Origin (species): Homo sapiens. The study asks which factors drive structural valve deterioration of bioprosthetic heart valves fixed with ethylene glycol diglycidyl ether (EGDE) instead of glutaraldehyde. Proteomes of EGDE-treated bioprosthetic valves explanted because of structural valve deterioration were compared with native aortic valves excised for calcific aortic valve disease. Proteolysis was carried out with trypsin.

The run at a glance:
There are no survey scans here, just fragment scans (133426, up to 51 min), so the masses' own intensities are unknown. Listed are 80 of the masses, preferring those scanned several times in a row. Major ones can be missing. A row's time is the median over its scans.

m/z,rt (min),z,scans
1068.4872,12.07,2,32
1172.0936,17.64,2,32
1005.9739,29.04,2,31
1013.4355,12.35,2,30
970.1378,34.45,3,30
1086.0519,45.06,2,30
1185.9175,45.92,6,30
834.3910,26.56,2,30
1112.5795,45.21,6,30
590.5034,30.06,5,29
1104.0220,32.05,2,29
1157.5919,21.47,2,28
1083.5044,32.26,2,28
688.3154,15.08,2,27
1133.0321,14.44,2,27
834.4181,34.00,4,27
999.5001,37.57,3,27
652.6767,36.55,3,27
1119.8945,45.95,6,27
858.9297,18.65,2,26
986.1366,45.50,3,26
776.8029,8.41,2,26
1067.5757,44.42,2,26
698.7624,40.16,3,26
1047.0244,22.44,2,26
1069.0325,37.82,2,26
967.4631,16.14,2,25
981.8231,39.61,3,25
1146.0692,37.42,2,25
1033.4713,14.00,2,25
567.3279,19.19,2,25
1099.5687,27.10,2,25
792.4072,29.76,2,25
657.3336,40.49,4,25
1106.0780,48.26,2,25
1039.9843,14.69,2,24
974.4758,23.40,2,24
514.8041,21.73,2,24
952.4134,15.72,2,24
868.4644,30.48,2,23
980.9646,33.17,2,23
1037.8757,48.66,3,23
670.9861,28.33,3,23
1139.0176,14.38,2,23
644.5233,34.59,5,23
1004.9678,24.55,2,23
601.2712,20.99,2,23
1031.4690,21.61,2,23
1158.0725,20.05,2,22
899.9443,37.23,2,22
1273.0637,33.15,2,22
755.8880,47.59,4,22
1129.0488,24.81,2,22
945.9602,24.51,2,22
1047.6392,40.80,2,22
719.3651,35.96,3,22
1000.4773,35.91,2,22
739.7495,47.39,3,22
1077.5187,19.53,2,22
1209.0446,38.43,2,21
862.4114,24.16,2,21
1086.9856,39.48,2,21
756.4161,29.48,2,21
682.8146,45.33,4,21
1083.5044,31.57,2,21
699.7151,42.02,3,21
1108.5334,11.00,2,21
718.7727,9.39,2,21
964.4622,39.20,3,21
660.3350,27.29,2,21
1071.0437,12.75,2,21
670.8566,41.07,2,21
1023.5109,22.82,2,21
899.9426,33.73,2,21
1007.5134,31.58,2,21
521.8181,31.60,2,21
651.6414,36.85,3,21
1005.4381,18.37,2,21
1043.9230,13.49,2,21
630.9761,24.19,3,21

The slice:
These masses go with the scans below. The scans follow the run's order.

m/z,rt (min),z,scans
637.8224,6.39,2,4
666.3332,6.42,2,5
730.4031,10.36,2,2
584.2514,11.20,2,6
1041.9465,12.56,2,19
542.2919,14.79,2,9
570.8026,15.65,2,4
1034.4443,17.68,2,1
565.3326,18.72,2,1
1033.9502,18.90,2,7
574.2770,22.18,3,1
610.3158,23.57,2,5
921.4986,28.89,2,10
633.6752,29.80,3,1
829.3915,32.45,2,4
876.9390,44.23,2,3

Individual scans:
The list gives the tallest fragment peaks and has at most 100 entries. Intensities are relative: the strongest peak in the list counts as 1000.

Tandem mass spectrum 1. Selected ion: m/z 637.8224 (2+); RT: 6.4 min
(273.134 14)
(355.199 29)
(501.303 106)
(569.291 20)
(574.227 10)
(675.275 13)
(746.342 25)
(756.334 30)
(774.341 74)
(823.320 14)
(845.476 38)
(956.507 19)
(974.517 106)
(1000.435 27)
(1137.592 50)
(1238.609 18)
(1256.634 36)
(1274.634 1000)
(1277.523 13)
Assignment: HYEGSTVPEKK
Confidence: high, 99%
Peaks accounted for:
273.134 → a2
355.199 → int. PEK
501.303 → y4
569.291 → y10++
574.227 → b5
675.275 → b6
756.334 → b7-H2O
774.341 → b7
845.476 → y8
956.507 → y9-H2O
974.517 → y9
1000.435 → b9
1137.592 → y10
1274.634 → prec

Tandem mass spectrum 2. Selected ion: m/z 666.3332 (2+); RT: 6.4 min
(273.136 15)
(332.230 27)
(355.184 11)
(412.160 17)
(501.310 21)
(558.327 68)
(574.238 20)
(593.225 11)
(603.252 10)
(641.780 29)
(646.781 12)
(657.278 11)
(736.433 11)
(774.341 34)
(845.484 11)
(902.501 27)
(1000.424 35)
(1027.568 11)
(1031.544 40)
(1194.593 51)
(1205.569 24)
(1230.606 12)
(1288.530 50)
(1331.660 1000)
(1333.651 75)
Against scan 1, the neutral mass is about 57.02 Da heavier. Recurring here: that scan's b7 and b9. Shifted by that mass: scan 1's y4 to 558.327, y8 to 902.501, y9 to 1031.544, y10 to 1194.593.
Assignment: HYEGSTVPEK[+57.0215]K
Confidence: medium, 70%
Next best: HYEGSTVPEKK[+57.0215] (very low, 5%); another sequence or form (very low, 25%)
The site of the modification is ambiguous.
Peaks accounted for under the best match:
273.136 → a2
332.230 → y2
412.160 → b3-H2O
558.327 → y4
774.341 → b7
845.484 → y7
902.501 → y8
1000.424 → b9
1031.544 → y9
1194.593 → y10
1331.660 → prec

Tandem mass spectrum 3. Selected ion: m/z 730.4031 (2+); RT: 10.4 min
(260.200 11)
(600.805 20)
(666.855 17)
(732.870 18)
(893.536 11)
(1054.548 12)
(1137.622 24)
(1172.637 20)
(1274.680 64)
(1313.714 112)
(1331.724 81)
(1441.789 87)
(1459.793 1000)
Assignment: KGHFDTLSKGELK
Confidence: fairly high, 90%
Peaks accounted for:
260.200 → y2
600.805 → b11++
1054.548 → b10-NH3
1137.622 → y10
1274.680 → y11
1459.793 → prec

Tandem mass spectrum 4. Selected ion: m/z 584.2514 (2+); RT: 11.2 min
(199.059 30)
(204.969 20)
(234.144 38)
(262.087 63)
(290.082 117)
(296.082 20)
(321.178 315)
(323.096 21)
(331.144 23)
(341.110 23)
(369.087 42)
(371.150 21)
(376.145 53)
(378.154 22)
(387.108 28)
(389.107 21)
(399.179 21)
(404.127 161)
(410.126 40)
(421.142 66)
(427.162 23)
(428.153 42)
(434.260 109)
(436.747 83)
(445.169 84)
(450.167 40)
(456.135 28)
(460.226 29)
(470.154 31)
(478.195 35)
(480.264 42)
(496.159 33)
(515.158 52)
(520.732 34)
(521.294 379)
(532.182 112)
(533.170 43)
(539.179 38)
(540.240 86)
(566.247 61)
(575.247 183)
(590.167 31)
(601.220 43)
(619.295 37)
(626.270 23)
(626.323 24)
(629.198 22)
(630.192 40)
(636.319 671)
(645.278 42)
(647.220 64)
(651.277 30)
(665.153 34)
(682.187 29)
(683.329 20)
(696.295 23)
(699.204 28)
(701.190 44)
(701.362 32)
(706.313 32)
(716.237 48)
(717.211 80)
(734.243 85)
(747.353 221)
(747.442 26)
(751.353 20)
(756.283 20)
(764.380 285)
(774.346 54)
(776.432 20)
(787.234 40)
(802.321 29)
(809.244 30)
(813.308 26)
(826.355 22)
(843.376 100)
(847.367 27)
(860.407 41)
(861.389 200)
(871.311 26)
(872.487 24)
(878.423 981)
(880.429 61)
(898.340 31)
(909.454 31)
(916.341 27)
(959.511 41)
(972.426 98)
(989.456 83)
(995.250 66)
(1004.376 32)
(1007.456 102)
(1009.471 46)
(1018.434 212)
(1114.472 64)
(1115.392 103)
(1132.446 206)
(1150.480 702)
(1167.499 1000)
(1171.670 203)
Assignment: C[+57.0215]ENQDSISSK
Confidence: high, 99%
Peaks accounted for:
234.144 → y2
262.087 → a2
290.082 → b2
321.178 → y3
404.127 → b3
434.260 → y4
445.169 → int. NQDS
515.158 → b4-NH3
521.294 → y5
532.182 → b4
575.247 → prec-H2O++
619.295 → y6-NH3
629.198 → b5-H2O
630.192 → b5-NH3
636.319 → y6
647.220 → b5
716.237 → b6-H2O
717.211 → b6-NH3
734.243 → b6
747.353 → y7-NH3
764.380 → y7
860.407 → y8-H2O
861.389 → y8-NH3
878.423 → y8
916.341 → b8-H2O
989.456 → y9-H2O
1004.376 → b9-NH3
1007.456 → y9
1167.499 → prec

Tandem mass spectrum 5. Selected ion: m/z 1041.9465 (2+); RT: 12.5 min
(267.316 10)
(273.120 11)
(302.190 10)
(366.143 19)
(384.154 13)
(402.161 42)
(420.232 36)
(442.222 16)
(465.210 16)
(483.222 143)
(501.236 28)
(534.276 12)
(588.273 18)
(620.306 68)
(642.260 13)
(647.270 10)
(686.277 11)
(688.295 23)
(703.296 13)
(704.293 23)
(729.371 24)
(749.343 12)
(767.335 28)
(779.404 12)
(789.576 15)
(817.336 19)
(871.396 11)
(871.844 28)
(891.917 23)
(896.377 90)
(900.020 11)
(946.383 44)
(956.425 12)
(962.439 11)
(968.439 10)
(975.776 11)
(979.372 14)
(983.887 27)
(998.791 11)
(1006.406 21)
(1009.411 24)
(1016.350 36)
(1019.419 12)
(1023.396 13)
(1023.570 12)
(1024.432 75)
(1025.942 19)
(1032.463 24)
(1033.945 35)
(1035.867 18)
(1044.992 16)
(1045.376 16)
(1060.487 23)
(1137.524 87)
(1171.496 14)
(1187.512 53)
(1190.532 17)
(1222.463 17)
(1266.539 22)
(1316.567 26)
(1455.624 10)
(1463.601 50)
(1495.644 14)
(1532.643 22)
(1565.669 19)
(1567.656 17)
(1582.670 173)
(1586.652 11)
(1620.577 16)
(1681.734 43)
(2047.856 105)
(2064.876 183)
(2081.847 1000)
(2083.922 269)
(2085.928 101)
Assignment: GDQTVSDNELQEM[+15.9949]SNQGSK
Confidence: high, 99%
Peaks accounted for:
273.120 → a3
384.154 → b4-H2O
402.161 → b4
483.222 → b5-H2O
501.236 → b5
588.273 → b6
620.306 → y6
703.296 → b7
767.335 → y7
817.336 → b8
896.377 → y8
946.383 → b9
1006.406 → y9-H2O
1024.432 → y9
1137.524 → y10
1187.512 → b11
1266.539 → y11
1316.567 → b12
1463.601 → b13
1495.644 → y13
1532.643 → b14-H2O
1565.669 → y14-NH3
1582.670 → y14
1681.734 → y15

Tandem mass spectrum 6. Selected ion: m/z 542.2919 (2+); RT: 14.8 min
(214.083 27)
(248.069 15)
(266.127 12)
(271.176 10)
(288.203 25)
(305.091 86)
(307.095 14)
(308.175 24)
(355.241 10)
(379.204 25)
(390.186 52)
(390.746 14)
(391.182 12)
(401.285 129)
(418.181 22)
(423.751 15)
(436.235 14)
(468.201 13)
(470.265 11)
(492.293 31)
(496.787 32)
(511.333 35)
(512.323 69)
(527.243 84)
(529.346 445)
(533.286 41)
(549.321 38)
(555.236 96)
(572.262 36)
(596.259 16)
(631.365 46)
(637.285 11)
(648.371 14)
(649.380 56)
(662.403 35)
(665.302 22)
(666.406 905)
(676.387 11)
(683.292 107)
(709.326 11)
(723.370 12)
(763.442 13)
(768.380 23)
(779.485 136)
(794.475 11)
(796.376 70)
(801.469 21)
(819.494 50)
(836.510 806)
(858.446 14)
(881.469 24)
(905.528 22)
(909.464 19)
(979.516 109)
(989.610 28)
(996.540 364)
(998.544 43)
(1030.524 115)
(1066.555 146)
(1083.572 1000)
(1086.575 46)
Assignment: SC[+57.0215]GLHQLLR
Confidence: high, 99%
Peaks accounted for:
248.069 → b2
266.127 → int. HQ
271.176 → y2-NH3
288.203 → y2
305.091 → b3
401.285 → y3
418.181 → b4
468.201 → int. C[+57.0215]GLH
492.293 → int. LHQL
511.333 → y4-H2O
512.323 → y4-NH3
527.243 → a5
529.346 → y4
533.286 → prec-H2O++
555.236 → b5
649.380 → y5-NH3
666.406 → y5
683.292 → b6
768.380 → a7
779.485 → y6
796.376 → b7
836.510 → y7
881.469 → a8
909.464 → b8
979.516 → y8-NH3
996.540 → y8
1083.572 → prec

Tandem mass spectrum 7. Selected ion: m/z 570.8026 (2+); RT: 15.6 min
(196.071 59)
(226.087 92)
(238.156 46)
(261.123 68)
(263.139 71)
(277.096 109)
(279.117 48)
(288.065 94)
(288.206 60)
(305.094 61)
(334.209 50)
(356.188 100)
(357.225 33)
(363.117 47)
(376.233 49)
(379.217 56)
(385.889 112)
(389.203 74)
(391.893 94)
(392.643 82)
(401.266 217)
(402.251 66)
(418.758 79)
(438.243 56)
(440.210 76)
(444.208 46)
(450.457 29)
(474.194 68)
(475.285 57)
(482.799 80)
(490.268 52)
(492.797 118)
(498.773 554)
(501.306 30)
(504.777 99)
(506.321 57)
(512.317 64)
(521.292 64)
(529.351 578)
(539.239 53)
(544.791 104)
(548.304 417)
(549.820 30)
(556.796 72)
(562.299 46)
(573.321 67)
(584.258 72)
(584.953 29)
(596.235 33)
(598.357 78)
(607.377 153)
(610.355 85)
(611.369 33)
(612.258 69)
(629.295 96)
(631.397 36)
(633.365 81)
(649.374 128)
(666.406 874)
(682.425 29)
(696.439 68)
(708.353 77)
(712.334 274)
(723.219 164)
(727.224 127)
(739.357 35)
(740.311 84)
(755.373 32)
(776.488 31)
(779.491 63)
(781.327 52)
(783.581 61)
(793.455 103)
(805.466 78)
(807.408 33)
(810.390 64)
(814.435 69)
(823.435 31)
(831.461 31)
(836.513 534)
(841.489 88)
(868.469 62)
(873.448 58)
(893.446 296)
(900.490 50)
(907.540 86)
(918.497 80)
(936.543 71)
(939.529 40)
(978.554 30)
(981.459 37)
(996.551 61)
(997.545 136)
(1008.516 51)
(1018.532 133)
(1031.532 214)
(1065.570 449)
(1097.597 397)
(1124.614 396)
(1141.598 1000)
Assignment: [+57.0215]-SC[+57.0215]GLHQLLR
Confidence: low, 50%
Next best: another sequence or form (low, 50%)
Peaks accounted for:
277.096 → a2
288.206 → y2
305.094 → b2
418.758 → y7++
490.268 → y8-NH3++
498.773 → y8++
512.317 → y4-NH3
529.351 → y4
612.258 → b5
649.374 → y5-NH3
666.406 → y5
740.311 → b6
779.491 → y6
836.513 → y7
996.551 → y8

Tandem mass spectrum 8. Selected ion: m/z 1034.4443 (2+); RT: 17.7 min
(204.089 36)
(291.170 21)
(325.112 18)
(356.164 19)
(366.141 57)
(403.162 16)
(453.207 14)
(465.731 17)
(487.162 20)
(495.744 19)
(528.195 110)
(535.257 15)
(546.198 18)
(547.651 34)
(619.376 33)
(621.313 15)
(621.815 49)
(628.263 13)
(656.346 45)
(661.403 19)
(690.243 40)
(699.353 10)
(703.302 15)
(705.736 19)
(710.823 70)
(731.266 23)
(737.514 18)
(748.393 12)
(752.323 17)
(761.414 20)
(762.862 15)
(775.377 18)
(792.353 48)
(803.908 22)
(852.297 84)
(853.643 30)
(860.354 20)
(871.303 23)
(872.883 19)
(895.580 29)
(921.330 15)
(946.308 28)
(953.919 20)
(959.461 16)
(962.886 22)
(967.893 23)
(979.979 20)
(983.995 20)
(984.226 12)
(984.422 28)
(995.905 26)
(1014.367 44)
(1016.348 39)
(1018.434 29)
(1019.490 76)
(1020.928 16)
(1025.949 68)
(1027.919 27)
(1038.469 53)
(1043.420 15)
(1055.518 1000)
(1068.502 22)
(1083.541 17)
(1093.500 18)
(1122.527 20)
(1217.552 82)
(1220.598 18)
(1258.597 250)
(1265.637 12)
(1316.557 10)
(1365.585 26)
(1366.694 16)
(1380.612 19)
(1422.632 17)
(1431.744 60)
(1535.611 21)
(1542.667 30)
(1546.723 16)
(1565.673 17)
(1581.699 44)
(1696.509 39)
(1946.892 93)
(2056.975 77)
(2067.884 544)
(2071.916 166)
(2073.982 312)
Assignment: no peptide assigned

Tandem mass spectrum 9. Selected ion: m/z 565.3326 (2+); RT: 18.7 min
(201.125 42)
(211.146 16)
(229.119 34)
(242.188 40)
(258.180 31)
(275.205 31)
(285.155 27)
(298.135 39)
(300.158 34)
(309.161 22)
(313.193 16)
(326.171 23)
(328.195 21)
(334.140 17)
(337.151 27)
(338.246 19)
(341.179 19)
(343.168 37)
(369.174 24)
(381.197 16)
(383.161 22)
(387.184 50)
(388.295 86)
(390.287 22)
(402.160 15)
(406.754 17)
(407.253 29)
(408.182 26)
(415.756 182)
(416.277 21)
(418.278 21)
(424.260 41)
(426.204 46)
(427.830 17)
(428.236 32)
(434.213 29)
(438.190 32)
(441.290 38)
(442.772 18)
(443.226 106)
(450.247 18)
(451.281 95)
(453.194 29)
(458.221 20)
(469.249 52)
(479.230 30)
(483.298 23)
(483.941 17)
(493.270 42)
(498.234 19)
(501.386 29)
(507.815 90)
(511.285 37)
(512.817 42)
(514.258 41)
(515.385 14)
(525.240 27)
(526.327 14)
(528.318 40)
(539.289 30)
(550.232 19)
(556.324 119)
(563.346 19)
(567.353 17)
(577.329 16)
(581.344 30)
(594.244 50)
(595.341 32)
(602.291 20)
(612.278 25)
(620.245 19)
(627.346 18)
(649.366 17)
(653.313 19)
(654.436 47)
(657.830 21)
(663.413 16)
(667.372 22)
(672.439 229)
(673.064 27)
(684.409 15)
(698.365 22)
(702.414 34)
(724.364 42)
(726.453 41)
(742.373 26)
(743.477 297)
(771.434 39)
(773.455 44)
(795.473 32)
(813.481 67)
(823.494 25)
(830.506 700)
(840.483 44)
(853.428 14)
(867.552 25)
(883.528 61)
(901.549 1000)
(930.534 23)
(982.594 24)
Assignment: DLASAGNLLKK
Confidence: high, 99%
Peaks accounted for:
201.125 → a2
229.119 → b2
242.188 → int. LK
258.180 → y2-NH3
275.205 → y2
285.155 → int. GNL
300.158 → b3
369.174 → b4-H2O
387.184 → b4
388.295 → y3
406.754 → y8-H2O++
407.253 → y8-NH3++
415.756 → y8++
442.772 → y9-NH3++
451.281 → y9++
458.221 → b5
507.815 → y10++
556.324 → prec-H2O++
672.439 → y6
724.364 → b8-H2O
726.453 → y7-NH3
742.373 → b8
743.477 → y7
813.481 → y8-NH3
830.506 → y8
883.528 → y9-H2O
901.549 → y9

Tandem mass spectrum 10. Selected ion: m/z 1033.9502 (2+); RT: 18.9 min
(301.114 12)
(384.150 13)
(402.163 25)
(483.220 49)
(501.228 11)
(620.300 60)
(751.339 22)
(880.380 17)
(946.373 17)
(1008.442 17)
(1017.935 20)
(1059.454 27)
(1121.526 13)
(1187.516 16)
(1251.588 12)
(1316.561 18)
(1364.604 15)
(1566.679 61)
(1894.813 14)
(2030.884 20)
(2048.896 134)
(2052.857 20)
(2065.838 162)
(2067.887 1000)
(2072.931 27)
Compared with scan 5, the neutral mass is about 15.99 Da lighter. The peaks in common include that scan's b4, b5, b9, b11, b12 and y6. Moved by the same mass: that scan's y7 to 751.339, y8 to 880.380, y9 to 1008.442, y10 to 1121.526, y14 to 1566.679.
Assignment: GDQTVSDNELQEMSNQGSK
Confidence: high, 99%
Peaks accounted for:
301.114 → b3
384.150 → b4-H2O
402.163 → b4
483.220 → b5-H2O
501.228 → b5
620.300 → y6
751.339 → y7
880.380 → y8
946.373 → b9
1008.442 → y9
1059.454 → b10
1121.526 → y10
1187.516 → b11
1316.561 → b12
1364.604 → y12
1566.679 → y14

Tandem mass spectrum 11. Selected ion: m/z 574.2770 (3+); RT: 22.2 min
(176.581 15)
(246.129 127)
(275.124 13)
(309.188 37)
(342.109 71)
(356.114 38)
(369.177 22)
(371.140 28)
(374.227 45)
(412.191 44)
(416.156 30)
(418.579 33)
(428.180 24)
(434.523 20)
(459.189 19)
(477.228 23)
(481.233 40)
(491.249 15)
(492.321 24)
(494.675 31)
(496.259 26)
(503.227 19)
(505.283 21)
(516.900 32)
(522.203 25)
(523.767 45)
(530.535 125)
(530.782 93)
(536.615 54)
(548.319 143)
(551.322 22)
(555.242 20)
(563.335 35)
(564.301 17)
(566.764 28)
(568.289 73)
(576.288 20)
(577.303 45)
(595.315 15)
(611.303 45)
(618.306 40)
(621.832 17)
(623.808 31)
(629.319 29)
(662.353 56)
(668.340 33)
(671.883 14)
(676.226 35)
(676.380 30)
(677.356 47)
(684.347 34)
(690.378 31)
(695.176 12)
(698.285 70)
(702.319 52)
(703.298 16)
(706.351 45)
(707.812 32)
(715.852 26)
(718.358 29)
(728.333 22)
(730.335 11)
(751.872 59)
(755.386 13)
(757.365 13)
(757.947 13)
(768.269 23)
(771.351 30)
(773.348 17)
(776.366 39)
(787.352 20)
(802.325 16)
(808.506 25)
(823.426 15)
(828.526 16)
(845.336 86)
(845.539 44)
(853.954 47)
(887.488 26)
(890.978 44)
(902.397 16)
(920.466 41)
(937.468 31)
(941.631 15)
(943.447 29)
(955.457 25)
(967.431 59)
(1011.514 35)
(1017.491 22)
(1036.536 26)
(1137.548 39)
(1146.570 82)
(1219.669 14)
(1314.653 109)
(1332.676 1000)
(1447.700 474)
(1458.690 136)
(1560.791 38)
Assignment: C[+57.0215]IDPIRC[+57.0215]EEPYLR
Confidence: high, 99%
Peaks accounted for:
246.129 → a2
371.140 → b3-H2O
548.319 → y4
618.306 → y9++
677.356 → y5
715.852 → y11-NH3++
755.386 → b6
1314.653 → y10-H2O
1332.676 → y10
1447.700 → y11
1560.791 → y12

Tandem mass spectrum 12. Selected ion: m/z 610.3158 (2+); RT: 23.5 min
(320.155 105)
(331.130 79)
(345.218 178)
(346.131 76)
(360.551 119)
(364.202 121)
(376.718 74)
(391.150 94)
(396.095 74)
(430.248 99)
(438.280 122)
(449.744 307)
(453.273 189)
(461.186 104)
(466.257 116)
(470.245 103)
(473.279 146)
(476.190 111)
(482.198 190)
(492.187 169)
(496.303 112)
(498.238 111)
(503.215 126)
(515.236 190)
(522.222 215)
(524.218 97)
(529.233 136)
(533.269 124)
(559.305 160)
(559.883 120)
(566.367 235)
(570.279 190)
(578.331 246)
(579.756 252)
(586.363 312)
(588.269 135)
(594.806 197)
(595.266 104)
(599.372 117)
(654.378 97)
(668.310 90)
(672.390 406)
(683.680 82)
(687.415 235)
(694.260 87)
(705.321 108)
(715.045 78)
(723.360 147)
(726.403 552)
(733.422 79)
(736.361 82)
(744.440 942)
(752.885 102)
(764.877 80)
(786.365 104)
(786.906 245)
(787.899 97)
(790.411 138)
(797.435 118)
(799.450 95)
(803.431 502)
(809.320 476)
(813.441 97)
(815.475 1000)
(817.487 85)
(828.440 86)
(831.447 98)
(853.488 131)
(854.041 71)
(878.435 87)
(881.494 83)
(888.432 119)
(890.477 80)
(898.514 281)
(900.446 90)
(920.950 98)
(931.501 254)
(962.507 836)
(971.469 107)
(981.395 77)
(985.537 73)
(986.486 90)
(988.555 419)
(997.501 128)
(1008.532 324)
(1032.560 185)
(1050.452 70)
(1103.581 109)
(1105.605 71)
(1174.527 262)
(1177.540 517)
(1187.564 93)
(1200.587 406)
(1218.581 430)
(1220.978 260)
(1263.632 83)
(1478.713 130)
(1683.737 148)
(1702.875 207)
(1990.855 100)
Assignment: AWM[+15.9949]AGTLQLGR
Confidence: high, 99%
Peaks accounted for:
345.218 → y3
364.202 → y7-NH3++
473.279 → y4
476.190 → b4
586.363 → y5
687.415 → y6
744.440 → y7
815.475 → y8
962.507 → y9
971.469 → b9-NH3

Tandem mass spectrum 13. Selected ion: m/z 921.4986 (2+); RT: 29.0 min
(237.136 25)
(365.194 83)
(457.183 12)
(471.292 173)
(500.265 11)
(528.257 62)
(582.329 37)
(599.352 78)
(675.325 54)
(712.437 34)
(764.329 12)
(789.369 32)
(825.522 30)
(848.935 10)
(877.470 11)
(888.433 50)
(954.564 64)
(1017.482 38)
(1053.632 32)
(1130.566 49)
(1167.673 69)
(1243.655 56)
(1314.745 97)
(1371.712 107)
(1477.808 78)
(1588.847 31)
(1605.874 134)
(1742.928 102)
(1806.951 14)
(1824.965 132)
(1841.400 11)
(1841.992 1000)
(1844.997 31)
Assignment: VHQYFNVELIQPGAVK
Confidence: high, 99%
Peaks accounted for:
237.136 → b2
365.194 → b3
471.292 → y5
500.265 → a4
528.257 → b4
582.329 → y6-NH3
599.352 → y6
675.325 → b5
712.437 → y7
789.369 → b6
825.522 → y8
888.433 → b7
954.564 → y9
1017.482 → b8
1053.632 → y10
1130.566 → b9
1167.673 → y11
1243.655 → b10
1314.745 → y12
1371.712 → b11
1477.808 → y13
1588.847 → y14-NH3
1605.874 → y14
1742.928 → y15
1841.992 → prec

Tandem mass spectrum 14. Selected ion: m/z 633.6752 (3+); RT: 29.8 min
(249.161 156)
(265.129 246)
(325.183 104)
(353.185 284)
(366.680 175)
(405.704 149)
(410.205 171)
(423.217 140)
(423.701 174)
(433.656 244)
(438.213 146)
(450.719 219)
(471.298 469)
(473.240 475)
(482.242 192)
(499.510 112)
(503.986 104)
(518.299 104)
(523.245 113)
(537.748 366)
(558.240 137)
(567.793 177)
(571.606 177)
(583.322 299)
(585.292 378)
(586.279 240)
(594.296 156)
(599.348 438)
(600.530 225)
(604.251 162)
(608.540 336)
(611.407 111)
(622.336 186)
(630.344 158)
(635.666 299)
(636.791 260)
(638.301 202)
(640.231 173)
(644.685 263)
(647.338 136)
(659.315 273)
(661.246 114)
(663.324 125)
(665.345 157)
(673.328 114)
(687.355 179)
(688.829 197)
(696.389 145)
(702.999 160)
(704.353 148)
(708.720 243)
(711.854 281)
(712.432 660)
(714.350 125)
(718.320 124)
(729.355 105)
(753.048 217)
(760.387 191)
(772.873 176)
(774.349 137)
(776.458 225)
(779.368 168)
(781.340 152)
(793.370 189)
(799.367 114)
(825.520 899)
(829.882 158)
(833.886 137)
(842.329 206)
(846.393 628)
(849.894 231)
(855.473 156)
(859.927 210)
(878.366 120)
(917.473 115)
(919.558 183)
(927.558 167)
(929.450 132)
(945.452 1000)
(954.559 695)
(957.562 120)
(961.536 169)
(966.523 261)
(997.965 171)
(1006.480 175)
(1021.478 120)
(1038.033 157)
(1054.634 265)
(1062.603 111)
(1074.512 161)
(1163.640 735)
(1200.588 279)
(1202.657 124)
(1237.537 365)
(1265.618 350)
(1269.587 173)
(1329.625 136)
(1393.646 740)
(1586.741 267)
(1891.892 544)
Assignment: VH[+57.0215]QYFNVELIQPGAVK
Confidence: very low, 25%
Next best: [+57.0215]-VHQYFNVELIQPGAVK (very low, 10%); another sequence or form (medium, 65%)
The site of the modification is ambiguous.
Peaks accounted for under the best match:
366.680 → b5++
423.701 → b6++
471.298 → y5
473.240 → b7++
537.748 → b8++
585.292 → b9-H2O++
594.296 → b9++
599.348 → y6
712.432 → y7
714.350 → b5-H2O
825.520 → y8
846.393 → b6
945.452 → b7
954.559 → y9
1074.512 → b8

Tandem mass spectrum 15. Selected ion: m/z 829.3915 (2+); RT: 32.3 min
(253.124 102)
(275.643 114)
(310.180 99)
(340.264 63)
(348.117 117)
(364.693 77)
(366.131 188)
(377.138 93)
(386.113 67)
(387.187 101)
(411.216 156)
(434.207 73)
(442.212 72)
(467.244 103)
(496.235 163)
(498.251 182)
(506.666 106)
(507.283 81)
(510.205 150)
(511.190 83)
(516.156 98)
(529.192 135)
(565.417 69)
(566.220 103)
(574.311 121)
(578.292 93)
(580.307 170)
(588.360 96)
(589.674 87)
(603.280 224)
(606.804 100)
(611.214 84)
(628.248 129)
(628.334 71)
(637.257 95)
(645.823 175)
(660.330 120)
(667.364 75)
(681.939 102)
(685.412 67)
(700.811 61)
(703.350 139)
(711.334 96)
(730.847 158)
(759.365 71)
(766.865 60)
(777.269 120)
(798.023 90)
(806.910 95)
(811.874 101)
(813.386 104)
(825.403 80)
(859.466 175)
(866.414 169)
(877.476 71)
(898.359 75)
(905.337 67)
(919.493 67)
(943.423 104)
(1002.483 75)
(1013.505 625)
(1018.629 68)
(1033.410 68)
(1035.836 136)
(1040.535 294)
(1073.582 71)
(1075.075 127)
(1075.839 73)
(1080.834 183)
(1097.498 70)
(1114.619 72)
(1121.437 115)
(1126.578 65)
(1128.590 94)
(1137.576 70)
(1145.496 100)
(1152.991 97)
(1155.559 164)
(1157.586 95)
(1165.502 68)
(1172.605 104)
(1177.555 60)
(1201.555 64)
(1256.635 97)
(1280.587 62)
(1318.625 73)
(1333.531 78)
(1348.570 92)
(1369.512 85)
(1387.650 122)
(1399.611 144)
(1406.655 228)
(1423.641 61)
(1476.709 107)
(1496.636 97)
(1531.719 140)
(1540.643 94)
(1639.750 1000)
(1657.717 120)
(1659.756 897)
Assignment: ELSHLPSLYDYSAY
Confidence: medium, 75%
Next best: another sequence or form (very low, 25%)
Peaks accounted for:
578.292 → b10++
580.307 → b5
859.466 → b8-H2O
877.476 → b8
1040.535 → b9
1155.559 → b10
1318.625 → b11
1387.650 → b12-H2O
1476.709 → b13

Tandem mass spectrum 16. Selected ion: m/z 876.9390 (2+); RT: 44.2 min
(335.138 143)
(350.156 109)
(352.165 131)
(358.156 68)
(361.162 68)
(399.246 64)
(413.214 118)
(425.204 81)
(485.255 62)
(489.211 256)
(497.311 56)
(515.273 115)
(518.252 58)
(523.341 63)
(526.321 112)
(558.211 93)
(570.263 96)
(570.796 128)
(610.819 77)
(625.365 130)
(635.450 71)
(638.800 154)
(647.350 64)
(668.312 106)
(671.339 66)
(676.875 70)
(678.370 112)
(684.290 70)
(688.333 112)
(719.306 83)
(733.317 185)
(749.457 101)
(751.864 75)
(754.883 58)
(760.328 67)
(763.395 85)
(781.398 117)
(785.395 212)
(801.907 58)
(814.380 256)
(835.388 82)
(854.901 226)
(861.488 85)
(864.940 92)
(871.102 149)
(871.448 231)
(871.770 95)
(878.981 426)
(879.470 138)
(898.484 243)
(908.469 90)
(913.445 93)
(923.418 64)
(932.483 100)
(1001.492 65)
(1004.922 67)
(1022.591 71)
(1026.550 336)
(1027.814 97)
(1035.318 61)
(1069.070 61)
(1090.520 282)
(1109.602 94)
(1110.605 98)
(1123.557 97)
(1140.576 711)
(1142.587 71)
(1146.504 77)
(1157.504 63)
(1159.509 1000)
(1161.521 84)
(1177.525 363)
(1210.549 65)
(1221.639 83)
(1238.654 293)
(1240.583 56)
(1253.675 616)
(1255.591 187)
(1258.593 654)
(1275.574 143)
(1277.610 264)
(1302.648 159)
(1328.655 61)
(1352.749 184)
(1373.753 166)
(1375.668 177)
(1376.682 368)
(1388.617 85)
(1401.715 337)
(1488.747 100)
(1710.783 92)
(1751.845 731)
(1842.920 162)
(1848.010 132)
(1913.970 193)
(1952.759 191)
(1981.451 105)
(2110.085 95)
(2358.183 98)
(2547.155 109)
Assignment: NVVNVHIFVSEYWF
Confidence: fairly high, 90%
Peaks accounted for:
352.165 → y2
610.819 → b11-H2O++
785.395 → b13-H2O++
1022.591 → b9
1090.520 → y8
1109.602 → b10
1110.605 → b10 isotope
1221.639 → b11-NH3
1238.654 → b11
1401.715 → b12

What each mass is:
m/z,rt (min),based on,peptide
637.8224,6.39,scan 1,HYEGSTVPEKK
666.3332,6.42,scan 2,HYEGSTVPEK[+57.0215]K (uncertain)
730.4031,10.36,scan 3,KGHFDTLSKGELK
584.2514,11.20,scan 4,C[+57.0215]ENQDSISSK
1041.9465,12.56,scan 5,GDQTVSDNELQEM[+15.9949]SNQGSK
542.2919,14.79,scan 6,SC[+57.0215]GLHQLLR
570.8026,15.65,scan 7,[+57.0215]-SC[+57.0215]GLHQLLR (only a guess)
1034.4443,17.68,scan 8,unlabelled
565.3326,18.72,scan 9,DLASAGNLLKK
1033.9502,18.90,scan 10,GDQTVSDNELQEMSNQGSK
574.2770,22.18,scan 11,C[+57.0215]IDPIRC[+57.0215]EEPYLR
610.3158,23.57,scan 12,AWM[+15.9949]AGTLQLGR
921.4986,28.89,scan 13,VHQYFNVELIQPGAVK
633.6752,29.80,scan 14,VH[+57.0215]QYFNVELIQPGAVK (only a guess)
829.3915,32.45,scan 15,ELSHLPSLYDYSAY (uncertain)
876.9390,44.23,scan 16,NVVNVHIFVSEYWF